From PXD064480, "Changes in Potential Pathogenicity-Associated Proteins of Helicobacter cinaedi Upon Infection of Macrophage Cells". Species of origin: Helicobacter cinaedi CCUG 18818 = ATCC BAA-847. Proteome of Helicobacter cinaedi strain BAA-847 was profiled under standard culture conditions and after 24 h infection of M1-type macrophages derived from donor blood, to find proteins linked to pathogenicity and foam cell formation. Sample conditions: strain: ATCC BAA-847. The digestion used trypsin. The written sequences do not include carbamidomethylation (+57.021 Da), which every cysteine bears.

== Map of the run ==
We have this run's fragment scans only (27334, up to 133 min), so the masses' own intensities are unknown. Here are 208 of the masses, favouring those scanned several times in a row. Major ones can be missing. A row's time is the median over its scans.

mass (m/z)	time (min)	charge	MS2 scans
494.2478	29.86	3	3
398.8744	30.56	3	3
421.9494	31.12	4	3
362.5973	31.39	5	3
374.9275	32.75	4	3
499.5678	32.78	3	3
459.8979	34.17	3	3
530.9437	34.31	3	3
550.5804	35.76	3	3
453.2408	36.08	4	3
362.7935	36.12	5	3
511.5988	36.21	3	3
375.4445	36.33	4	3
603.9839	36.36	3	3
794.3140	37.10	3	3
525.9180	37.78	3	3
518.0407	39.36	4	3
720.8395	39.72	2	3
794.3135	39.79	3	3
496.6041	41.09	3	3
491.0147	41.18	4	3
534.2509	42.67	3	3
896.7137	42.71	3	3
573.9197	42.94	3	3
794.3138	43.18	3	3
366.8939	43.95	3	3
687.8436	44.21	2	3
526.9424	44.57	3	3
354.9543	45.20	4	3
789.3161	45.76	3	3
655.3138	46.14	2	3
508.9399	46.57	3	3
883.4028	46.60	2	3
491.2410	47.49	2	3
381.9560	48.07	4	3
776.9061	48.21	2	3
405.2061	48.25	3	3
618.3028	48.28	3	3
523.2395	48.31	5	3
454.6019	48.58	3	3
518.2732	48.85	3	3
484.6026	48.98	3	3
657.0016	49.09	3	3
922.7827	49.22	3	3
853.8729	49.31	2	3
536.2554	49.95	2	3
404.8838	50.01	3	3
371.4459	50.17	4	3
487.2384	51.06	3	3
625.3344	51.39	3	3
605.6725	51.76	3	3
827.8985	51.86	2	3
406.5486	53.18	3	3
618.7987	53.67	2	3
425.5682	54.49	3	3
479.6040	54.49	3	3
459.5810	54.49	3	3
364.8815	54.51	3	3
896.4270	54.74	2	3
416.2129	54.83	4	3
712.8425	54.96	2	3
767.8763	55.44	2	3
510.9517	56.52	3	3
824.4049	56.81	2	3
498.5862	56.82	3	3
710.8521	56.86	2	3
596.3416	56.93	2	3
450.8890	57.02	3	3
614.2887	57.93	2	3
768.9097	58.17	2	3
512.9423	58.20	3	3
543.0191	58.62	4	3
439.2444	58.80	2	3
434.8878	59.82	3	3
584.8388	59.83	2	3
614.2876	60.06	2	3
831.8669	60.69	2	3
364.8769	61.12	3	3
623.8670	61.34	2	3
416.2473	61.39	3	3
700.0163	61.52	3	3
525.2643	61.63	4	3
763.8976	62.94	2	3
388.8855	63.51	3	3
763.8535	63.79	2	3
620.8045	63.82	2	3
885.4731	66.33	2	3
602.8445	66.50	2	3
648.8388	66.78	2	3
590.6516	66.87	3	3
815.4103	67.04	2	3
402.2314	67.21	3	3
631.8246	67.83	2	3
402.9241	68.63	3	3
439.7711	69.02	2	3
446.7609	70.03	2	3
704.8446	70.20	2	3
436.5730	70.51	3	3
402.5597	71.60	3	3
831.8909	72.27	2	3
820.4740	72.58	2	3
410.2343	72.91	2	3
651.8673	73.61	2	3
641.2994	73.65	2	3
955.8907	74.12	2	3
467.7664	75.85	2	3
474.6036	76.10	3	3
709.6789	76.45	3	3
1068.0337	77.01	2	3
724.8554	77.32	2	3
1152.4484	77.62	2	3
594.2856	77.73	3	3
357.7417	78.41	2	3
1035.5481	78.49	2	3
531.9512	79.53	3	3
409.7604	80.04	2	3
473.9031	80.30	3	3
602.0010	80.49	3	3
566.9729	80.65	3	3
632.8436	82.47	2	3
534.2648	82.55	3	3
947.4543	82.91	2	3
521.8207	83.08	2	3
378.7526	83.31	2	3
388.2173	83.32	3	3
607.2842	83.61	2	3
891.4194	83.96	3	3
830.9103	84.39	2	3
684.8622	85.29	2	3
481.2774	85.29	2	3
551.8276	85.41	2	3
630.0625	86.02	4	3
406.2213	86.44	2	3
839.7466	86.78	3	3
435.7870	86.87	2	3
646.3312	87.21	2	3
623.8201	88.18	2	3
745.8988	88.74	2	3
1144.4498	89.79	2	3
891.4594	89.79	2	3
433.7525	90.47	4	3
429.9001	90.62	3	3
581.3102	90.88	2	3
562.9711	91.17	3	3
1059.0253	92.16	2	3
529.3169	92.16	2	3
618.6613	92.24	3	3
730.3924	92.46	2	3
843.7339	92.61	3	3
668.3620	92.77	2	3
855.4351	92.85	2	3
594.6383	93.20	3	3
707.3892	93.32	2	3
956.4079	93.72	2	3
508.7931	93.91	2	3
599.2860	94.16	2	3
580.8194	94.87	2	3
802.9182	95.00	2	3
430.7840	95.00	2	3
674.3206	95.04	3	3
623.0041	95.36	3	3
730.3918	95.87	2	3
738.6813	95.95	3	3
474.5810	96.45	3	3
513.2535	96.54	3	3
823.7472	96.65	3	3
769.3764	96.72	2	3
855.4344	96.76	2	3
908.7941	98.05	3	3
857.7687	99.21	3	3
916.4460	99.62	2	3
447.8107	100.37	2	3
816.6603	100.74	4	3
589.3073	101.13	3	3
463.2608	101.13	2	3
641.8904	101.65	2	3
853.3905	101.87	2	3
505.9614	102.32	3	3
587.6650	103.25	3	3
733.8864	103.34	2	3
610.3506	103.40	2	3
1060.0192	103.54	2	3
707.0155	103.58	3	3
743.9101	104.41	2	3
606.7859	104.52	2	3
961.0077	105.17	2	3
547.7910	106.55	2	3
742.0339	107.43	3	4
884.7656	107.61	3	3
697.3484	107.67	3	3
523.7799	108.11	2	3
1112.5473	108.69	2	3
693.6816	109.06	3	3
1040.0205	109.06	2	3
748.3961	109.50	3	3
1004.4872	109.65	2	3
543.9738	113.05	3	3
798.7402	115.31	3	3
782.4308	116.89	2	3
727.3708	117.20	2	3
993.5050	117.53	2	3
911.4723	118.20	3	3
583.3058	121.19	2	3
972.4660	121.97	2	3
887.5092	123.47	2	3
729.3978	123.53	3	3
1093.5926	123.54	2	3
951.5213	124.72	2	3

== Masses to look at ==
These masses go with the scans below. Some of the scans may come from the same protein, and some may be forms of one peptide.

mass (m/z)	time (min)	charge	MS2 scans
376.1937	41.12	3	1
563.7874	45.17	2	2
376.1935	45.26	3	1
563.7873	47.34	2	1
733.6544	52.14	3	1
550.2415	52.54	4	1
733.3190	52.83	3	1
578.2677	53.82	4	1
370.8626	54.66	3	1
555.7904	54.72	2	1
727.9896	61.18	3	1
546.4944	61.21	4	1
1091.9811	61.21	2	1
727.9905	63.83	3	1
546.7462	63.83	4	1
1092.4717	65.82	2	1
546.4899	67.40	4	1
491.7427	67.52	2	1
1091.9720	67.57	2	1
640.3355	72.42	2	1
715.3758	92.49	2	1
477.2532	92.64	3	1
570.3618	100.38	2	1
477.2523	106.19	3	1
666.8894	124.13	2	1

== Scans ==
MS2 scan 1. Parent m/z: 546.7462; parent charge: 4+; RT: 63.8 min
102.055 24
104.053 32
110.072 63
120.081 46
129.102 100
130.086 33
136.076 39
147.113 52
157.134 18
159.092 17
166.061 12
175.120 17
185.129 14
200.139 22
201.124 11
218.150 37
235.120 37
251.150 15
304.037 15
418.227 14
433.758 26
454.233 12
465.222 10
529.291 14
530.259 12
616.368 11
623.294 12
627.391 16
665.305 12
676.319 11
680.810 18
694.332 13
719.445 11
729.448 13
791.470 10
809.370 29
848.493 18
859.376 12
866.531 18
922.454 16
Fragment matches: y(1)+ 147.113, y(2)+ 218.150, y(4)+ 418.227, y(6)+ 694.332, y(7)+ 809.370, y(8)+ 922.454, y(9)++ 530.259, y(11)++ 623.294, y(12)++ 680.810, y(15)++ 859.376, b(4)+ 465.222, y(1)-H2O+ 129.102, y(1)-NH3+ 130.086, y(2)-H2O+ 200.139, y(2)-NH3+ 201.124, internal-PH 235.120, internal-HI 251.150, immonium E 102.055, immonium M 104.053, immonium H 110.072, immonium F 120.081
Plausible peptides: {"MPHVNNEDGEHIDFEAEAK via the M+2 peak": "99%"}
Protein: Ubiquinol cytochrome c oxidoreductase (HCBAA847_0084, A0AAI8MKK6)

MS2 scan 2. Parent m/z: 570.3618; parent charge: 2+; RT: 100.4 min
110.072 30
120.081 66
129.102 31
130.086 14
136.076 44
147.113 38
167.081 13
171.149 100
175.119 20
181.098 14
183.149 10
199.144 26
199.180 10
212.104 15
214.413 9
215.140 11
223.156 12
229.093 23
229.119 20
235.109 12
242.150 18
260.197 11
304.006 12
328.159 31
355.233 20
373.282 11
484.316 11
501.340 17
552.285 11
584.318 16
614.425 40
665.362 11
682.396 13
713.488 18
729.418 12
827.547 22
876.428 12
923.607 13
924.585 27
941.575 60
Fragment matches: y(1)+ 147.113, y(2)+ 260.197, y(3)+ 373.282, y(4)+ 501.340, y(5)+ 614.425, y(6)+ 713.488, y(8)+ 941.575, b(2)+ 199.144, y(1)-H2O+ 129.102, y(1)-NH3+ 130.086, y(4)-NH3+ 484.316, a(2)+ 171.149, internal-NN 229.093, internal-LQ 242.150, internal-VNN 328.159, internal-LQL 355.233
Plausible peptides: {"VVNNVLQLIK": "99%"}
Protein: Molybdopterin cofactor synthesis protein A (HCBAA847_1179, A0AAI8MND3)

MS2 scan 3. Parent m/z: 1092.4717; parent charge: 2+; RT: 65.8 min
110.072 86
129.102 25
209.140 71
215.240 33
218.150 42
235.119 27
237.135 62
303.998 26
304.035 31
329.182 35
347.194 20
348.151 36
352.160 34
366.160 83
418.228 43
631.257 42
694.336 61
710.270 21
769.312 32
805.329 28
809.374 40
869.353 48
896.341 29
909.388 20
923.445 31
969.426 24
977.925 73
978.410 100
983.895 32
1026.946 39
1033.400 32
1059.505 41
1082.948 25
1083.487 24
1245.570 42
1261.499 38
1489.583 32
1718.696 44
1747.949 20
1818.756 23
Fragment matches: y(2)+ 218.150, y(3)+ 347.194, y(4)+ 418.228, y(6)+ 694.336, y(7)+ 809.374, y(9)+ 1059.505, y(11)+ 1245.570, y(15)+ 1718.696, y(16)++ 909.388, y(17)++ 977.925, b(3)+ 366.160, b(11)+ 1261.499, b(11)++ 631.257, b(13)+ 1489.583, y(1)-H2O+ 129.102, y(3)-H2O+ 329.182, y(17)-NH3++ 969.426, b(3)-H2O+ 348.151, b(7)-H2O+ 805.329, b(16)-H2O+ 1818.756, p-H2O++ 1082.948, internal-HV-CO 209.140, internal-PH 235.119, internal-HV 237.135, immonium H 110.072
Plausible peptides: {"MPHVNN[+0.9840]EDGEHIDFEAEAK via the M+1 peak": "55%", "MPHVN[+0.9840]NEDGEHIDFEAEAK via the M+1 peak": "35%"}
Protein: Ubiquinol cytochrome c oxidoreductase (HCBAA847_0084, A0AAI8MKK6)

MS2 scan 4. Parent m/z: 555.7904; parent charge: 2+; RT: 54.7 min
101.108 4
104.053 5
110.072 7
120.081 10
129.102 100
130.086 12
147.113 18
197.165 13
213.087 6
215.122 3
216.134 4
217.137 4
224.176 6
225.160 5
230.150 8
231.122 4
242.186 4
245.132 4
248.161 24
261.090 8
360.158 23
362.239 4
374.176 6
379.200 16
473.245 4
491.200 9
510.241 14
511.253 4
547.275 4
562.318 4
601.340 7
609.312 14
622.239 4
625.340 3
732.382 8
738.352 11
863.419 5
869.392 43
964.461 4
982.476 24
Fragment matches: y(1)+ 147.113, y(2)+ 248.161, y(3)+ 379.200, y(4)+ 510.241, y(5)+ 609.312, y(6)+ 738.352, y(7)+ 869.392, y(8)+ 982.476, b(2)+ 242.186, b(5)+ 601.340, b(6)+ 732.382, b(7)+ 863.419, b(8)+ 964.461, y(1)-H2O+ 129.102, y(1)-NH3+ 130.086, y(2)-H2O+ 230.150, b(2)-H2O+ 224.176, b(2)-NH3+ 225.160, a(1)+ 101.108, p-NH3++ 547.275, internal-LM-CO 217.137, internal-LM 245.132, internal-ME 261.090, internal-MEV 360.158, internal-LME 374.176, internal-LMEV 473.245, internal-MEVM 491.200, immonium M 104.053
Plausible peptides: {"KLMEVMMTK": "99%"}
Protein: Ubiquinol cytochrome c oxidoreductase (HCBAA847_0084, A0AAI8MKK6)

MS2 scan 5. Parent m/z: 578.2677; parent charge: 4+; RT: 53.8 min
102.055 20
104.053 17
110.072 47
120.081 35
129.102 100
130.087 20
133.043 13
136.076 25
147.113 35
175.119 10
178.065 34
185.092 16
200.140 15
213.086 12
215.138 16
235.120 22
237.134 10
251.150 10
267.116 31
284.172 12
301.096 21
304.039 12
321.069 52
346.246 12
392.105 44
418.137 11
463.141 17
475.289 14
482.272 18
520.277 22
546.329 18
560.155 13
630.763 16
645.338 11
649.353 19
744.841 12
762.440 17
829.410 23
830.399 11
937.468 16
Fragment matches: y(1)+ 147.113, y(3)+ 346.246, y(4)+ 475.289, y(5)+ 546.329, y(8)+ 937.468, y(13)++ 744.841, b(11)++ 630.763, y(1)-H2O+ 129.102, y(1)-NH3+ 130.087, immonium E 102.055, immonium M 104.053, immonium H 110.072, immonium F 120.081
Plausible peptides: {"MPHVNNEDGEHIDFEAEAKK": "90%"}
Protein: Ubiquinol cytochrome c oxidoreductase (HCBAA847_0084, A0AAI8MKK6)

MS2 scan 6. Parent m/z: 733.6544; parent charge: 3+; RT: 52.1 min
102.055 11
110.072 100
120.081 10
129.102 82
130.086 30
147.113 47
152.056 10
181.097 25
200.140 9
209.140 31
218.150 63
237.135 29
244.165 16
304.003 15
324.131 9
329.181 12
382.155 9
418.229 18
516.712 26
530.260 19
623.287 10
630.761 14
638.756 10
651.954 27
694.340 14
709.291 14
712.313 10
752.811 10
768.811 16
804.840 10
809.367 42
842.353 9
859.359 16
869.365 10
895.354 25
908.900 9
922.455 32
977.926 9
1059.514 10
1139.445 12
Fragment matches: y(1)+ 147.113, y(2)+ 218.150, y(4)+ 418.229, y(6)+ 694.340, y(7)+ 809.367, y(8)+ 922.455, y(9)+ 1059.514, y(9)++ 530.260, y(11)++ 623.287, y(15)++ 859.359, y(16)++ 908.900, y(17)+++ 651.954, b(3)+ 382.155, b(10)+ 1139.445, b(11)++ 638.756, b(13)++ 752.811, y(1)-H2O+ 129.102, y(1)-NH3+ 130.086, y(2)-H2O+ 200.140, y(3)-H2O+ 329.181, b(2)-CH4SO+ 181.097, internal-HV-CO 209.140, internal-HV 237.135, internal-GEH 324.131, immonium E 102.055, immonium H 110.072, immonium F 120.081
Plausible peptides: {"M[+15.9949]PHVNNEDGEHIDFEAEAK via the M+1 peak": "99%"}
Protein: Ubiquinol cytochrome c oxidoreductase (HCBAA847_0084, A0AAI8MKK6)

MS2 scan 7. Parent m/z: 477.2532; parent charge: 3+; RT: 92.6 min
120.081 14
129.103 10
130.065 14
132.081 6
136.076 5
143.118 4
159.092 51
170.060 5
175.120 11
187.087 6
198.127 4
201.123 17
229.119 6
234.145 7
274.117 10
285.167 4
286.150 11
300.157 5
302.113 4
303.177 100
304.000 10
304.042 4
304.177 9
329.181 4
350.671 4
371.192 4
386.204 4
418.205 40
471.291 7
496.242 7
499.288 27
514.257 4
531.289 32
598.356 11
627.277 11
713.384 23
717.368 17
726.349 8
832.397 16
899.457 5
Fragment matches: y(1)+ 175.120, y(2)+ 303.177, y(3)+ 418.205, y(4)+ 531.289, y(5)+ 717.368, y(6)+ 832.397, b(3)+ 329.181, b(4)+ 386.204, b(5)+ 499.288, b(6)+ 598.356, b(7)+ 713.384, b(8)+ 899.457, y(2)-H2O+ 285.167, y(2)-NH3+ 286.150, y(5)-NH3++ 350.671, a(5)+ 471.291, internal-LD-CO 201.123, internal-LD 229.119, internal-DW-CO 274.117, internal-EGL 300.157, internal-DW 302.113, internal-AEGL 371.192, immonium W 159.092
Plausible peptides: {"KAEGLVDWLDQR": "99%"}
Protein: Ubiquinol cytochrome c oxidoreductase (HCBAA847_0084, A0AAI8MKK6)

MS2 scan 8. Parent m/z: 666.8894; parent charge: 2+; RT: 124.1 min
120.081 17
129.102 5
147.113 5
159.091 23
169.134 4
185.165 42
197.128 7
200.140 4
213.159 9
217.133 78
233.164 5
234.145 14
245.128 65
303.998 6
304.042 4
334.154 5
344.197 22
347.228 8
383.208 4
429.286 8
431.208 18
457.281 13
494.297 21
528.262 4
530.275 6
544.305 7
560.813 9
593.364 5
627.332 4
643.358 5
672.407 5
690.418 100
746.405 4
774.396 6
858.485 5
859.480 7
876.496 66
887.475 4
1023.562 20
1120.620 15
Fragment matches: y(1)+ 147.113, y(2)+ 234.145, y(3)+ 347.228, y(4)+ 494.297, y(5)+ 593.364, y(6)+ 690.418, y(7)+ 876.496, y(8)+ 1023.562, y(9)+ 1120.620, y(9)++ 560.813, b(2)+ 213.159, b(4)+ 457.281, b(5)+ 643.358, y(1)-H2O+ 129.102, y(6)-H2O+ 672.407, y(7)-H2O+ 858.485, a(2)+ 185.165, a(4)+ 429.286, internal-PV-CO 169.134, internal-PV 197.128, internal-PF-CO 217.133, internal-PF 245.128, internal-FW 334.154, internal-PVF 344.197, internal-WPV 383.208, internal-PFW 431.208, internal-PFWP 528.262, internal-FWPV 530.275, internal-PFWPV 627.332, internal-PFWPVF 774.396, immonium F 120.081, immonium W 159.091
Plausible peptides: {"VIPFWPVFLSK": "99%"}
Protein: Ubiquinol cytochrome c oxidoreductase (HCBAA847_0084, A0AAI8MKK6)

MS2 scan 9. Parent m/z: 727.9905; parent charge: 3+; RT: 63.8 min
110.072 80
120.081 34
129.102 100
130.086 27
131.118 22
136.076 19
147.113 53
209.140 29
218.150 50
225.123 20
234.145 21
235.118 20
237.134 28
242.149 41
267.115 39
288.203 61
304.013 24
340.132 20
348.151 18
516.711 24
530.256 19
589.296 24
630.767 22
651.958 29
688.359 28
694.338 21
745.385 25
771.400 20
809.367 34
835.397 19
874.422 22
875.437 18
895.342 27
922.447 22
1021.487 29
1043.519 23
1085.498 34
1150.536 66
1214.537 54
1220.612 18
Against scan 5, this peptide measures about 128.09 Da lighter. The peaks in common include scan 5's b(11)++ and y(1)+. Shifted by that mass: scan 5's y(3)+ to 218.150 (y(2)+ here), y(8)+ to 809.367 (y(7)+ here).
Fragment matches: y(1)+ 147.113, y(2)+ 218.150, y(6)+ 694.338, y(7)+ 809.367, y(8)+ 922.447, y(9)++ 530.256, y(17)+++ 651.958, b(11)++ 630.767, y(1)-H2O+ 129.102, y(1)-NH3+ 130.086, b(3)-H2O+ 348.151, immonium H 110.072, immonium F 120.081
Plausible peptides: {"MPHVNNEDGEHIDFEAEAK": "90%"}
Protein: Ubiquinol cytochrome c oxidoreductase (HCBAA847_0084, A0AAI8MKK6)
Likely co-fragmented peptide: IQESYM[+15.9949]VEGDLR (2+), giving b(2)+ 242.149, y(2)+ 288.203, y(5)+ 589.296, y(6)+ 688.359, y(7)+ 835.397, y(9)+ 1085.498, y(10)+ 1214.537

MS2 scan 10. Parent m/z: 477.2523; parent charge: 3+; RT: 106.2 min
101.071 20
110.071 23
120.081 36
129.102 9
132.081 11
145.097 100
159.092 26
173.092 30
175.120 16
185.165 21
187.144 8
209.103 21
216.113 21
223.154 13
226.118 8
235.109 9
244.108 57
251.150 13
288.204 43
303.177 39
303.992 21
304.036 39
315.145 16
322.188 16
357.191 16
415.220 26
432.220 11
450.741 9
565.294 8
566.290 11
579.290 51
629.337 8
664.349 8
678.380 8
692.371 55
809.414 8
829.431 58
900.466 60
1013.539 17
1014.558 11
Fragment matches: y(1)+ 175.120, y(2)+ 303.177, y(3)+ 432.220, y(4)+ 579.290, y(5)+ 692.371, y(6)+ 829.431, y(6)++ 415.220, y(7)+ 900.466, y(7)++ 450.741, y(11)++ 664.349, b(2)+ 173.092, a(2)+ 145.097, internal-AH 209.103, internal-GW-CO 216.113, internal-HI-CO 223.154, internal-GW 244.108, internal-HI 251.150, internal-AGW 315.145, internal-LAH 322.188, internal-GWL 357.191, immonium Q 101.071, immonium H 110.071, immonium F 120.081, immonium W 159.092
Plausible peptides: {"TAGWLAHIFEQR via the M+1 peak": "90%"}
Protein: Citrate synthase (prpC, A0AAI8MNJ9)

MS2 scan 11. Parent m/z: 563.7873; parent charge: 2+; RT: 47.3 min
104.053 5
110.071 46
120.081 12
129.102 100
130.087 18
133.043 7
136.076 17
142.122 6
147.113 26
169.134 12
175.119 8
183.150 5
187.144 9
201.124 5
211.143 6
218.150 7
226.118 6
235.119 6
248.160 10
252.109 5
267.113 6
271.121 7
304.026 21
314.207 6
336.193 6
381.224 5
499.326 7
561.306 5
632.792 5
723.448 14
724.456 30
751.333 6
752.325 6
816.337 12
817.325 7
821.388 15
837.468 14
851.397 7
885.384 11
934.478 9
Fragment matches: y(1)+ 147.113, y(2)+ 248.160, y(7)+ 885.384, y(1)-H2O+ 129.102, y(1)-NH3+ 130.087, y(7)-CH4SO+ 821.388, y(8)-CH4SO+ 934.478, immonium M 104.053
Plausible peptides: {"KLM[+15.9949]EVMMTK": "35%", "KLMEVM[+15.9949]MTK": "30%", "KLMEVMM[+15.9949]TK": "20%"}
Protein: Ubiquinol cytochrome c oxidoreductase (HCBAA847_0084, A0AAI8MKK6)

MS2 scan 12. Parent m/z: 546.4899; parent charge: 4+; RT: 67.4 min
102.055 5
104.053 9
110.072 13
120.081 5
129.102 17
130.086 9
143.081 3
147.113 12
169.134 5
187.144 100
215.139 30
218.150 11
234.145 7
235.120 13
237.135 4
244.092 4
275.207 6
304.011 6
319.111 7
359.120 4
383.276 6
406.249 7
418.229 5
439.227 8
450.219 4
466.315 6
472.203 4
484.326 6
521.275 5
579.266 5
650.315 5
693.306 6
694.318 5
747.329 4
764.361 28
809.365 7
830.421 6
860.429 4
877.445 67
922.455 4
Fragment matches: y(1)+ 147.113, y(2)+ 218.150, y(4)+ 418.229, y(7)+ 809.365, y(8)+ 922.455, b(5)+ 579.266, y(1)-H2O+ 129.102, y(1)-NH3+ 130.086, immonium E 102.055, immonium M 104.053, immonium H 110.072, immonium F 120.081
Plausible peptides: {"MPHVNN[+0.9840]EDGEHIDFEAEAK": "50%", "MPHVN[+0.9840]NEDGEHIDFEAEAK": "15%"}
Protein: Ubiquinol cytochrome c oxidoreductase (HCBAA847_0084, A0AAI8MKK6), if the peptide is right

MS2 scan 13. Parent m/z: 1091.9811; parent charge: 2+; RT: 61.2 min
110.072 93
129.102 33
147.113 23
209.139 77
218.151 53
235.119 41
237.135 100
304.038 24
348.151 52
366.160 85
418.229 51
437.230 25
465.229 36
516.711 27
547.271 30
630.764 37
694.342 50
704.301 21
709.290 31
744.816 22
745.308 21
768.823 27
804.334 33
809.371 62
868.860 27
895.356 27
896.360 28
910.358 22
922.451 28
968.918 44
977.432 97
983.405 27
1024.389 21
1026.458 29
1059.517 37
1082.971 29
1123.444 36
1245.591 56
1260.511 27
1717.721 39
Fragment matches: y(1)+ 147.113, y(2)+ 218.151, y(4)+ 418.229, y(5)+ 547.271, y(6)+ 694.342, y(7)+ 809.371, y(8)+ 922.451, y(9)+ 1059.517, y(11)+ 1245.591, y(15)+ 1717.721, y(17)++ 977.432, b(3)+ 366.160, b(4)+ 465.229, b(10)+ 1123.444, b(11)+ 1260.511, b(11)++ 630.764, b(13)++ 744.816, y(1)-H2O+ 129.102, y(17)-NH3++ 968.918, b(3)-H2O+ 348.151, b(7)-H2O+ 804.334, a(4)+ 437.230, p-NH3++ 1082.971, internal-HV-CO 209.139, internal-PH 235.119, internal-HV 237.135, immonium H 110.072
Plausible peptides: {"MPHVNNEDGEHIDFEAEAK via the M+1 peak": "99%"}
Protein: Ubiquinol cytochrome c oxidoreductase (HCBAA847_0084, A0AAI8MKK6)

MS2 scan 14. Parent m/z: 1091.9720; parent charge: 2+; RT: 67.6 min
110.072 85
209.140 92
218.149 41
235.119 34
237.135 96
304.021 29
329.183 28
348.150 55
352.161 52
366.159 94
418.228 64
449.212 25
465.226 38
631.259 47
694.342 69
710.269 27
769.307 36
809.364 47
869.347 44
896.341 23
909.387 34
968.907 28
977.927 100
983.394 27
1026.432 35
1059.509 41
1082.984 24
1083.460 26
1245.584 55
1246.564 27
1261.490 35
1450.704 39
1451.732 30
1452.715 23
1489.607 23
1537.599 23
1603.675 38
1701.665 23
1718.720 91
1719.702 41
Compared with scan 9, the neutral mass is about 0.98 Da heavier. The peaks in common include scan 9's y(2)+, y(6)+ and y(7)+. Shifted by that mass, divided by the ion's charge: that scan's b(11)++ to 631.259.
Fragment matches: y(2)+ 218.149, y(4)+ 418.228, y(6)+ 694.342, y(7)+ 809.364, y(9)+ 1059.509, y(11)+ 1245.584, y(14)+ 1603.675, y(15)+ 1718.720, y(16)++ 909.387, y(17)++ 977.927, y(18)++ 1026.432, b(3)+ 366.159, b(4)+ 465.226, b(11)+ 1261.490, b(11)++ 631.259, b(13)+ 1489.607, b(17)++ 983.394, y(3)-H2O+ 329.183, y(15)-NH3+ 1701.665, y(17)-H2O++ 968.907, b(3)-H2O+ 348.150, p-H2O++ 1082.984, p-NH3++ 1083.460, internal-HV-CO 209.140, internal-PH 235.119, internal-HV 237.135, internal-HVN[+0.9840] 352.161, internal-PHVN[+0.9840] 449.212, immonium H 110.072
Plausible peptides: {"MPHVN[+0.9840]NEDGEHIDFEAEAK": "65%", "MPHVNN[+0.9840]EDGEHIDFEAEAK": "30%"}
Protein: Ubiquinol cytochrome c oxidoreductase (HCBAA847_0084, A0AAI8MKK6)

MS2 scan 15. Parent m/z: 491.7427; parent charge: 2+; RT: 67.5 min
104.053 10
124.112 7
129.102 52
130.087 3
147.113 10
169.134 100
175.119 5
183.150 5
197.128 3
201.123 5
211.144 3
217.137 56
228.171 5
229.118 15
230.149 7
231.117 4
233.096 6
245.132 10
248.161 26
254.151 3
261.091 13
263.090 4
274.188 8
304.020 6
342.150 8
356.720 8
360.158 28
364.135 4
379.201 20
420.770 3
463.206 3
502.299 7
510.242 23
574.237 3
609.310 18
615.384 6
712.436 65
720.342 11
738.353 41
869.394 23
Relative to scan 4, this peptide measures about 128.10 Da lighter. The peaks in common include that scan's y(1)+, y(2)+, y(3)+, y(4)+, y(5)+, y(6)+ and y(7)+.
Fragment matches: y(1)+ 147.113, y(2)+ 248.161, y(3)+ 379.201, y(4)+ 510.242, y(5)+ 609.310, y(6)+ 738.353, y(7)+ 869.394, b(2)+ 245.132, y(1)-H2O+ 129.102, y(1)-NH3+ 130.087, y(2)-H2O+ 230.149, y(6)-H2O+ 720.342, a(2)+ 217.137, internal-EV-CO 201.123, internal-EV 229.118, internal-VM 231.117, internal-MT 233.096, internal-ME 261.091, internal-MM 263.090, internal-MEV-H2O 342.150, internal-MEV 360.158, internal-MMT 364.135, internal-VMMT 463.206, immonium M 104.053
Plausible peptides: {"LMEVMMTK": "99%"}
Protein: Ubiquinol cytochrome c oxidoreductase (HCBAA847_0084, A0AAI8MKK6)

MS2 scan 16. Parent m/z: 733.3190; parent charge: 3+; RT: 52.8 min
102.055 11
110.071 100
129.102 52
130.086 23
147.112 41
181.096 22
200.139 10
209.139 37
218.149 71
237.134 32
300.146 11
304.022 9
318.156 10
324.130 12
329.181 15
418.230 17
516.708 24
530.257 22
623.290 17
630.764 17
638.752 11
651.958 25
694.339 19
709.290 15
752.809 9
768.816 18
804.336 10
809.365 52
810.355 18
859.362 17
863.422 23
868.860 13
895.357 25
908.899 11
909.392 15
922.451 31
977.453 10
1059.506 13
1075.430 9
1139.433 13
Compared with scan 9, the neutral mass is about 15.99 Da heavier. The peaks in common include that scan's y(1)+, y(2)+, y(6)+, y(7)+, y(8)+, y(9)++ and y(17)+++. Shifted by that mass, divided by the ion's charge: that scan's b(11)++ to 638.752.
Fragment matches: y(1)+ 147.112, y(2)+ 218.149, y(4)+ 418.230, y(6)+ 694.339, y(7)+ 809.365, y(8)+ 922.451, y(9)+ 1059.506, y(9)++ 530.257, y(11)++ 623.290, y(15)++ 859.362, y(16)++ 908.899, y(17)+++ 651.958, b(10)+ 1139.433, b(11)++ 638.752, b(13)++ 752.809, y(1)-H2O+ 129.102, y(1)-NH3+ 130.086, y(2)-H2O+ 200.139, y(3)-H2O+ 329.181, b(2)-CH4SO+ 181.096, b(3)-CH4SO+ 318.156, internal-HV-CO 209.139, internal-HV 237.134, internal-GEH 324.130, immonium E 102.055, immonium H 110.071
Plausible peptides: {"M[+15.9949]PHVNNEDGEHIDFEAEAK": "99%"}
Protein: Ubiquinol cytochrome c oxidoreductase (HCBAA847_0084, A0AAI8MKK6)

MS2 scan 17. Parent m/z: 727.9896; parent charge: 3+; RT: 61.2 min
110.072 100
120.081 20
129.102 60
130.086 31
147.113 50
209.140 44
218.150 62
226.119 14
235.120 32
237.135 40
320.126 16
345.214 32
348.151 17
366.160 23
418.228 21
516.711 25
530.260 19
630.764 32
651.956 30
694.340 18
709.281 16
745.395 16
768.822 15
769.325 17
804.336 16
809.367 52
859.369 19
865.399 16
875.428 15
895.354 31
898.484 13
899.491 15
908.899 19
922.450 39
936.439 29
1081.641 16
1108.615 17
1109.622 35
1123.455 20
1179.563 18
Same precursor as scan 9, but 3 min earlier. Recurring here: scan 9's y(1)+, y(2)+, y(6)+, y(7)+, y(8)+, y(9)++ and y(17)+++.
Fragment matches: y(1)+ 147.113, y(2)+ 218.150, y(4)+ 418.228, y(6)+ 694.340, y(7)+ 809.367, y(8)+ 922.450, y(9)++ 530.260, y(15)++ 859.369, y(16)++ 908.899, y(17)+++ 651.956, b(3)+ 366.160, b(10)+ 1123.455, y(1)-H2O+ 129.102, y(1)-NH3+ 130.086, b(3)-H2O+ 348.151, internal-HV-CO 209.140, internal-PH 235.120, internal-HV 237.135, immonium H 110.072, immonium F 120.081
Plausible peptides: {"MPHVNNEDGEHIDFEAEAK": "99%"}
Protein: Ubiquinol cytochrome c oxidoreductase (HCBAA847_0084, A0AAI8MKK6)

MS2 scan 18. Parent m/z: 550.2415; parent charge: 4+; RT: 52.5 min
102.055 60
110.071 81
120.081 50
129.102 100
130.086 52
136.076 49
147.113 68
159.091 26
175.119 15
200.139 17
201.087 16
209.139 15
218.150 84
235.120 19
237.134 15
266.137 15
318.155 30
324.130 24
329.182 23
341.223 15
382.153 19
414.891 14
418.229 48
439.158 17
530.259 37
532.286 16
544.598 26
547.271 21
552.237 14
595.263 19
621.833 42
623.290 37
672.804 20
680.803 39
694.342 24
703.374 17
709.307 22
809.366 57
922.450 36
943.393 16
Same neutral mass as scan 16, at another charge and at about the same time. The peaks in common include that scan's y(1)+, y(2)+, y(4)+, y(6)+, y(7)+, y(8)+, y(9)++ and y(11)++.
Fragment matches: y(1)+ 147.113, y(2)+ 218.150, y(4)+ 418.229, y(5)+ 547.271, y(6)+ 694.342, y(7)+ 809.366, y(8)+ 922.450, y(9)++ 530.259, y(11)++ 623.290, y(12)++ 680.803, b(3)+ 382.153, b(5)+ 595.263, b(6)+ 709.307, y(1)-H2O+ 129.102, y(1)-NH3+ 130.086, y(2)-H2O+ 200.139, y(3)-H2O+ 329.182, b(3)-CH4SO+ 318.155, internal-EA 201.087, internal-HV-CO 209.139, internal-PH 235.120, internal-HV 237.134, internal-GEH 324.130, internal-DGEH 439.158, immonium E 102.055, immonium H 110.071, immonium F 120.081
Plausible peptides: {"M[+15.9949]PHVNNEDGEHIDFEAEAK": "99%"}
Protein: Ubiquinol cytochrome c oxidoreductase (HCBAA847_0084, A0AAI8MKK6)

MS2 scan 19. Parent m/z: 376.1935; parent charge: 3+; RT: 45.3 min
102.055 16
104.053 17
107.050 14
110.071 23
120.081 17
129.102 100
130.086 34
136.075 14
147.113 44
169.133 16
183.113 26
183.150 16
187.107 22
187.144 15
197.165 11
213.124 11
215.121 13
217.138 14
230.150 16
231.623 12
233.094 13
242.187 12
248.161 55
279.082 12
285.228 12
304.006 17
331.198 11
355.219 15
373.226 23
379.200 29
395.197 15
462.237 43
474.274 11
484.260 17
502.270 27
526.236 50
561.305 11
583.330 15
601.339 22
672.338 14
Against scan 4, this peptide measures about 15.99 Da heavier. Shared peaks include scan 4's b(2)+, b(5)+, y(1)+ and y(2)+. Shifted by that mass: that scan's y(3)+ to 395.197, y(4)+ to 526.236.
Fragment matches: y(1)+ 147.113, y(2)+ 248.161, y(3)+ 395.197, y(4)+ 526.236, b(2)+ 242.187, b(3)+ 373.226, b(4)+ 502.270, b(5)+ 601.339, y(1)-H2O+ 129.102, y(1)-NH3+ 130.086, y(2)-H2O+ 230.150, y(3)-CH4SO+ 331.198, y(4)-CH4SO+ 462.237, y(5)-CH4SO+ 561.305, b(3)-H2O+ 355.219, b(4)-H2O+ 484.260, b(5)-H2O+ 583.330, a(4)+ 474.274, internal-MM[+15.9949] 279.082, immonium E 102.055, immonium M 104.053
Plausible peptides: {"KLMEVMM[+15.9949]TK": "60%", "KLMEVM[+15.9949]MTK": "35%"}
Protein: Ubiquinol cytochrome c oxidoreductase (HCBAA847_0084, A0AAI8MKK6)

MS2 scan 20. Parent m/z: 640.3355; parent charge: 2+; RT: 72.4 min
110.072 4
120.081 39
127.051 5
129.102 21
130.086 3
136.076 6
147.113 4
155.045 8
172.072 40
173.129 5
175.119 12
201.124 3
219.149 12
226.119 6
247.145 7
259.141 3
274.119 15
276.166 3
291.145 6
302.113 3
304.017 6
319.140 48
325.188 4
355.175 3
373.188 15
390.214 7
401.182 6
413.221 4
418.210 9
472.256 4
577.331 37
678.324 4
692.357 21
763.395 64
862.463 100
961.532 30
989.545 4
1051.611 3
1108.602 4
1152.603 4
Fragment matches: y(1)+ 175.119, y(2)+ 276.166, y(5)+ 577.331, y(6)+ 692.357, y(7)+ 763.395, y(8)+ 862.463, y(9)+ 961.532, y(10)+ 1108.602, b(2)+ 172.072, b(3)+ 319.140, b(4)+ 418.210, y(2)-NH3+ 259.141, b(2)-NH3+ 155.045, b(3)-NH3+ 302.113, b(4)-NH3+ 401.182, a(3)+ 291.145, a(4)+ 390.214, internal-FV-CO 219.149, internal-FV 247.145, immonium F 120.081
Plausible peptides: {"GNFVVADSTLTR": "99%"}
Protein: Ubiquinol cytochrome c oxidoreductase (HCBAA847_0084, A0AAI8MKK6)

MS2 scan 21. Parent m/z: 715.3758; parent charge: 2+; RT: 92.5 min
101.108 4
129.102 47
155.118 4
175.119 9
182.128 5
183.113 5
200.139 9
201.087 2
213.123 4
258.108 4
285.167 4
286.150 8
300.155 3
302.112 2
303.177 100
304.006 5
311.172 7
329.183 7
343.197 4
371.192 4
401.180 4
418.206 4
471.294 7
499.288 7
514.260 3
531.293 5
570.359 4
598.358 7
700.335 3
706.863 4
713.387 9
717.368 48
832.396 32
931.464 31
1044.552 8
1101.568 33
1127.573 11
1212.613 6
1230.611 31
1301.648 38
Same neutral mass as scan 7, in a different charge state and at about the same time. Shared peaks include that scan's b(6)+, b(7)+, y(1)+, y(2)+, y(3)+, y(4)+, y(5)+ and y(6)+.
Fragment matches: y(1)+ 175.119, y(2)+ 303.177, y(3)+ 418.206, y(4)+ 531.293, y(5)+ 717.368, y(6)+ 832.396, y(7)+ 931.464, y(8)+ 1044.552, y(9)+ 1101.568, y(10)+ 1230.611, y(11)+ 1301.648, b(2)+ 200.139, b(3)+ 329.183, b(5)+ 499.288, b(6)+ 598.358, b(7)+ 713.387, b(10)+ 1127.573, y(2)-H2O+ 285.167, y(2)-NH3+ 286.150, y(3)-NH3+ 401.180, y(4)-NH3+ 514.260, b(2)-H2O+ 182.128, b(2)-NH3+ 183.113, b(3)-H2O+ 311.172, a(1)+ 101.108, a(5)+ 471.294, a(6)+ 570.359, p-NH3++ 706.863, internal-AE 201.087, internal-AEG 258.108, internal-EGL 300.155, internal-DW 302.112, internal-AEGL 371.192
Plausible peptides: {"KAEGLVDWLDQR": "99%"}
Protein: Ubiquinol cytochrome c oxidoreductase (HCBAA847_0084, A0AAI8MKK6)

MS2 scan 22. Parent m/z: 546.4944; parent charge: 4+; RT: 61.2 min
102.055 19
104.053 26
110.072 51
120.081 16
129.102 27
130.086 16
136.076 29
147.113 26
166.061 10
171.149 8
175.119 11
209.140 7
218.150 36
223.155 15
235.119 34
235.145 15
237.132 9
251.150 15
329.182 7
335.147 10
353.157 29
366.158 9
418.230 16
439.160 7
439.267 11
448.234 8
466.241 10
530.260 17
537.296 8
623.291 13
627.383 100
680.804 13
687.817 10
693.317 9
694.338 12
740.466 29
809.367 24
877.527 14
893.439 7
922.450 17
Fragment matches: y(1)+ 147.113, y(2)+ 218.150, y(4)+ 418.230, y(6)+ 694.338, y(7)+ 809.367, y(8)+ 922.450, y(9)++ 530.260, y(11)++ 623.291, y(12)++ 680.804, b(3)+ 366.158, b(6)+ 693.317, y(1)-H2O+ 129.102, y(1)-NH3+ 130.086, y(3)-H2O+ 329.182, internal-HI-CO 223.155, internal-PH 235.119, internal-HI 251.150, internal-DGEH 439.160, internal-PHVN 448.234, immonium E 102.055, immonium M 104.053, immonium H 110.072, immonium F 120.081
Plausible peptides: {"MPHVNNEDGEHIDFEAEAK via the M+1 peak": "99%"}
Protein: Ubiquinol cytochrome c oxidoreductase (HCBAA847_0084, A0AAI8MKK6)

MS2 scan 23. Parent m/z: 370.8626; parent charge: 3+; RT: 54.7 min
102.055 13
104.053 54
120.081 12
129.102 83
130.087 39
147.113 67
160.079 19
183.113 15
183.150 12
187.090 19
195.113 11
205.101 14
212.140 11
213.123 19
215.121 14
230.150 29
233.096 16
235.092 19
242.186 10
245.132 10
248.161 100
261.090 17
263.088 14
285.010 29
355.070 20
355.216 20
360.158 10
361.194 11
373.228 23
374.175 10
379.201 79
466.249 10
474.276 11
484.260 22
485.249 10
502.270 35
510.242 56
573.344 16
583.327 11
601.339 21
The same neutral mass as scan 4, in a different charge state and at about the same time. Shared peaks include that scan's b(2)+, b(5)+, y(1)+, y(2)+, y(3)+ and y(4)+.
Fragment matches: y(1)+ 147.113, y(2)+ 248.161, y(3)+ 379.201, y(4)+ 510.242, b(2)+ 242.186, b(3)+ 373.228, b(4)+ 502.270, b(5)+ 601.339, y(1)-H2O+ 129.102, y(1)-NH3+ 130.087, y(2)-H2O+ 230.150, y(3)-H2O+ 361.194, b(3)-H2O+ 355.216, b(4)-H2O+ 484.260, b(5)-H2O+ 583.327, a(4)+ 474.276, a(5)+ 573.344, internal-MT-CO 205.101, internal-MT 233.096, internal-MM-CO 235.092, internal-LM 245.132, internal-ME 261.090, internal-MM 263.088, internal-MEV 360.158, internal-LME 374.175, immonium E 102.055, immonium M 104.053
Plausible peptides: {"KLMEVMMTK": "99%"}
Protein: Ubiquinol cytochrome c oxidoreductase (HCBAA847_0084, A0AAI8MKK6)

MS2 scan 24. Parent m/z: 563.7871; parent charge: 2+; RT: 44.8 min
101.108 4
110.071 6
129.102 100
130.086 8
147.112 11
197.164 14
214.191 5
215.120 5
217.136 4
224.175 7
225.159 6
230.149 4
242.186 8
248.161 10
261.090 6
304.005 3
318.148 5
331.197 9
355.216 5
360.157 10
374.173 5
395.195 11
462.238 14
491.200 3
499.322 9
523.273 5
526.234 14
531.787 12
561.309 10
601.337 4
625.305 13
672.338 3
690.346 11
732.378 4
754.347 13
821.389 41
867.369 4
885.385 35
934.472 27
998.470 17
Relative to scan 4, the neutral mass is about 15.99 Da heavier. The peaks in common include scan 4's b(2)+, b(5)+, b(6)+, y(1)+ and y(2)+. Moved by the same mass: that scan's y(3)+ to 395.195, y(4)+ to 526.234, y(5)+ to 625.305, y(6)+ to 754.347, y(7)+ to 885.385.
Fragment matches: y(1)+ 147.112, y(2)+ 248.161, y(3)+ 395.195, y(4)+ 526.234, y(5)+ 625.305, y(6)+ 754.347, y(7)+ 885.385, y(8)+ 998.470, b(2)+ 242.186, b(5)+ 601.337, b(6)+ 732.378, y(1)-H2O+ 129.102, y(1)-NH3+ 130.086, y(2)-H2O+ 230.149, y(3)-CH4SO+ 331.197, y(4)-CH4SO+ 462.238, y(5)-CH4SO+ 561.309, y(6)-CH4SO+ 690.346, y(7)-CH4SO+ 821.389, y(7)-H2O+ 867.369, y(8)-CH4SO+ 934.472, b(2)-H2O+ 224.175, b(2)-NH3+ 225.159, b(3)-H2O+ 355.216, a(1)+ 101.108, a(2)+ 214.191, p-CH4SO++ 531.787, internal-MEV 360.157, internal-LME 374.173, internal-MEVM 491.200
Plausible peptides: {"KLMEVMM[+15.9949]TK": "99%"}
Protein: Ubiquinol cytochrome c oxidoreductase (HCBAA847_0084, A0AAI8MKK6)

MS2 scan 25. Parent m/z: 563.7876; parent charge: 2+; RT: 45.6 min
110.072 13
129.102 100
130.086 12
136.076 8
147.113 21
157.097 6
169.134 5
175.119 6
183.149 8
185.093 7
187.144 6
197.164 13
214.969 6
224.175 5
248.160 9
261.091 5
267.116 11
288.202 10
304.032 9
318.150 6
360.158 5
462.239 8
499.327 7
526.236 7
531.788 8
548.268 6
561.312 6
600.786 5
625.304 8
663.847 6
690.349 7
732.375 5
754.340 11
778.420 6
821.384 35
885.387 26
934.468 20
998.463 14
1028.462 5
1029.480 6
The same precursor as scan 24. Recurring here: that scan's b(6)+, y(1)+, y(2)+, y(4)+, y(5)+, y(6)+, y(7)+ and y(8)+.
Fragment matches: y(1)+ 147.113, y(2)+ 248.160, y(4)+ 526.236, y(5)+ 625.304, y(6)+ 754.340, y(7)+ 885.387, y(8)+ 998.463, b(6)+ 732.375, y(1)-H2O+ 129.102, y(1)-NH3+ 130.086, y(4)-CH4SO+ 462.239, y(6)-CH4SO+ 690.349, y(7)-CH4SO+ 821.384, y(8)-CH4SO+ 934.468, b(2)-H2O+ 224.175, p-CH4SO++ 531.788, internal-MEV 360.158
Plausible peptides: {"KLMEVMM[+15.9949]TK": "90%", "KLMEVM[+15.9949]MTK": "10%"}
Protein: Ubiquinol cytochrome c oxidoreductase (HCBAA847_0084, A0AAI8MKK6)

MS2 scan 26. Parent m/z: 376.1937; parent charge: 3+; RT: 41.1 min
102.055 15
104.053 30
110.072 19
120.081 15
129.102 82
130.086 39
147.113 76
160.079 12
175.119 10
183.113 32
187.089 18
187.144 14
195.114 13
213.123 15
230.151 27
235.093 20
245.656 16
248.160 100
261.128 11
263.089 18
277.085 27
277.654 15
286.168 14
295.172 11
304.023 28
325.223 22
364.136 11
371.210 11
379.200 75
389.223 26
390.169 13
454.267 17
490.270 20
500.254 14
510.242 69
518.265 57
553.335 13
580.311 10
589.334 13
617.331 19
Against scan 4, the neutral mass is about 15.99 Da heavier. Shared peaks include that scan's y(1)+, y(2)+, y(3)+ and y(4)+. Shifted by that mass: scan 4's b(5)+ to 617.331.
Fragment matches: y(1)+ 147.113, y(2)+ 248.160, y(3)+ 379.200, y(4)+ 510.242, b(3)+ 389.223, b(3)++ 195.114, b(4)+ 518.265, b(5)+ 617.331, y(1)-H2O+ 129.102, y(1)-NH3+ 130.086, y(2)-H2O+ 230.151, b(3)-CH4SO+ 325.223, b(3)-H2O+ 371.210, b(4)-CH4SO+ 454.267, b(4)-H2O+ 500.254, b(5)-CH4SO+ 553.335, a(4)+ 490.270, a(5)+ 589.334, internal-MM-CO 235.093, internal-LM[+15.9949] 261.128, internal-MM 263.089, internal-M[+15.9949]E 277.085, internal-MMT 364.136, internal-LM[+15.9949]E 390.169, immonium E 102.055, immonium M 104.053
Plausible peptides: {"KLM[+15.9949]EVMMTK": "99%"}
Protein: Ubiquinol cytochrome c oxidoreductase (HCBAA847_0084, A0AAI8MKK6)

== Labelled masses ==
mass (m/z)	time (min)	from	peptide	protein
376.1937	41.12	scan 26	KLM[+15.9949]EVMMTK	Ubiquinol cytochrome c oxidoreductase (A0AAI8MKK6)
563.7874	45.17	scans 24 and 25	KLMEVMM[+15.9949]TK	Ubiquinol cytochrome c oxidoreductase (A0AAI8MKK6)
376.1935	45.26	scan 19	KLMEVMM[+15.9949]TK (site uncertain)	Ubiquinol cytochrome c oxidoreductase (A0AAI8MKK6)
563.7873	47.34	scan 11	KLM[+15.9949]EVMMTK (site uncertain)	Ubiquinol cytochrome c oxidoreductase (A0AAI8MKK6)
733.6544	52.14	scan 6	M[+15.9949]PHVNNEDGEHIDFEAEAK via the M+1 peak	Ubiquinol cytochrome c oxidoreductase (A0AAI8MKK6)
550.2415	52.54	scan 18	M[+15.9949]PHVNNEDGEHIDFEAEAK	Ubiquinol cytochrome c oxidoreductase (A0AAI8MKK6)
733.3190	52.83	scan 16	M[+15.9949]PHVNNEDGEHIDFEAEAK	Ubiquinol cytochrome c oxidoreductase (A0AAI8MKK6)
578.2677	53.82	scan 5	MPHVNNEDGEHIDFEAEAKK	Ubiquinol cytochrome c oxidoreductase (A0AAI8MKK6)
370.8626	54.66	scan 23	KLMEVMMTK	Ubiquinol cytochrome c oxidoreductase (A0AAI8MKK6)
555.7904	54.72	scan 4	KLMEVMMTK	Ubiquinol cytochrome c oxidoreductase (A0AAI8MKK6)
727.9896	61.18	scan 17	MPHVNNEDGEHIDFEAEAK	Ubiquinol cytochrome c oxidoreductase (A0AAI8MKK6)
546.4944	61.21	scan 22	MPHVNNEDGEHIDFEAEAK via the M+1 peak	Ubiquinol cytochrome c oxidoreductase (A0AAI8MKK6)
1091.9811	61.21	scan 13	MPHVNNEDGEHIDFEAEAK via the M+1 peak	Ubiquinol cytochrome c oxidoreductase (A0AAI8MKK6)
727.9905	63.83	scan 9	MPHVNNEDGEHIDFEAEAK	Ubiquinol cytochrome c oxidoreductase (A0AAI8MKK6)
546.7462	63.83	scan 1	MPHVNNEDGEHIDFEAEAK via the M+2 peak	Ubiquinol cytochrome c oxidoreductase (A0AAI8MKK6)
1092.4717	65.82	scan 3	MPHVNN[+0.9840]EDGEHIDFEAEAK via the M+1 peak (uncertain)	Ubiquinol cytochrome c oxidoreductase (A0AAI8MKK6)
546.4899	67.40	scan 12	MPHVNN[+0.9840]EDGEHIDFEAEAK (only a guess)	Ubiquinol cytochrome c oxidoreductase (A0AAI8MKK6), if the peptide is right
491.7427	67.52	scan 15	LMEVMMTK	Ubiquinol cytochrome c oxidoreductase (A0AAI8MKK6)
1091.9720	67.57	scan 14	MPHVN[+0.9840]NEDGEHIDFEAEAK (site uncertain)	Ubiquinol cytochrome c oxidoreductase (A0AAI8MKK6)
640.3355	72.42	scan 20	GNFVVADSTLTR	Ubiquinol cytochrome c oxidoreductase (A0AAI8MKK6)
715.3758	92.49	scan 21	KAEGLVDWLDQR	Ubiquinol cytochrome c oxidoreductase (A0AAI8MKK6)
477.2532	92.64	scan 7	KAEGLVDWLDQR	Ubiquinol cytochrome c oxidoreductase (A0AAI8MKK6)
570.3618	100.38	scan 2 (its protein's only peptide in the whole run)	VVNNVLQLIK	Molybdopterin cofactor synthesis protein A (A0AAI8MND3) (rests on one peptide)
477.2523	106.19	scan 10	TAGWLAHIFEQR via the M+1 peak	prpC
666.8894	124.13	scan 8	VIPFWPVFLSK	Ubiquinol cytochrome c oxidoreductase (A0AAI8MKK6)

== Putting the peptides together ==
- Scans 1, 3, 4, 5, 6, 7, 8, 9, 11, 13, 14, 15, 16, 17, 18, 19, 20, 21, 22, 23, 24, 25 and 26: 7 peptides of Ubiquinol cytochrome c oxidoreductase (HCBAA847_0084, A0AAI8MKK6). These scans cover residues 5-16, 21-29, 178-189, 215-234 and 245-255 of its 409 residues. Scan 12 may belong here too.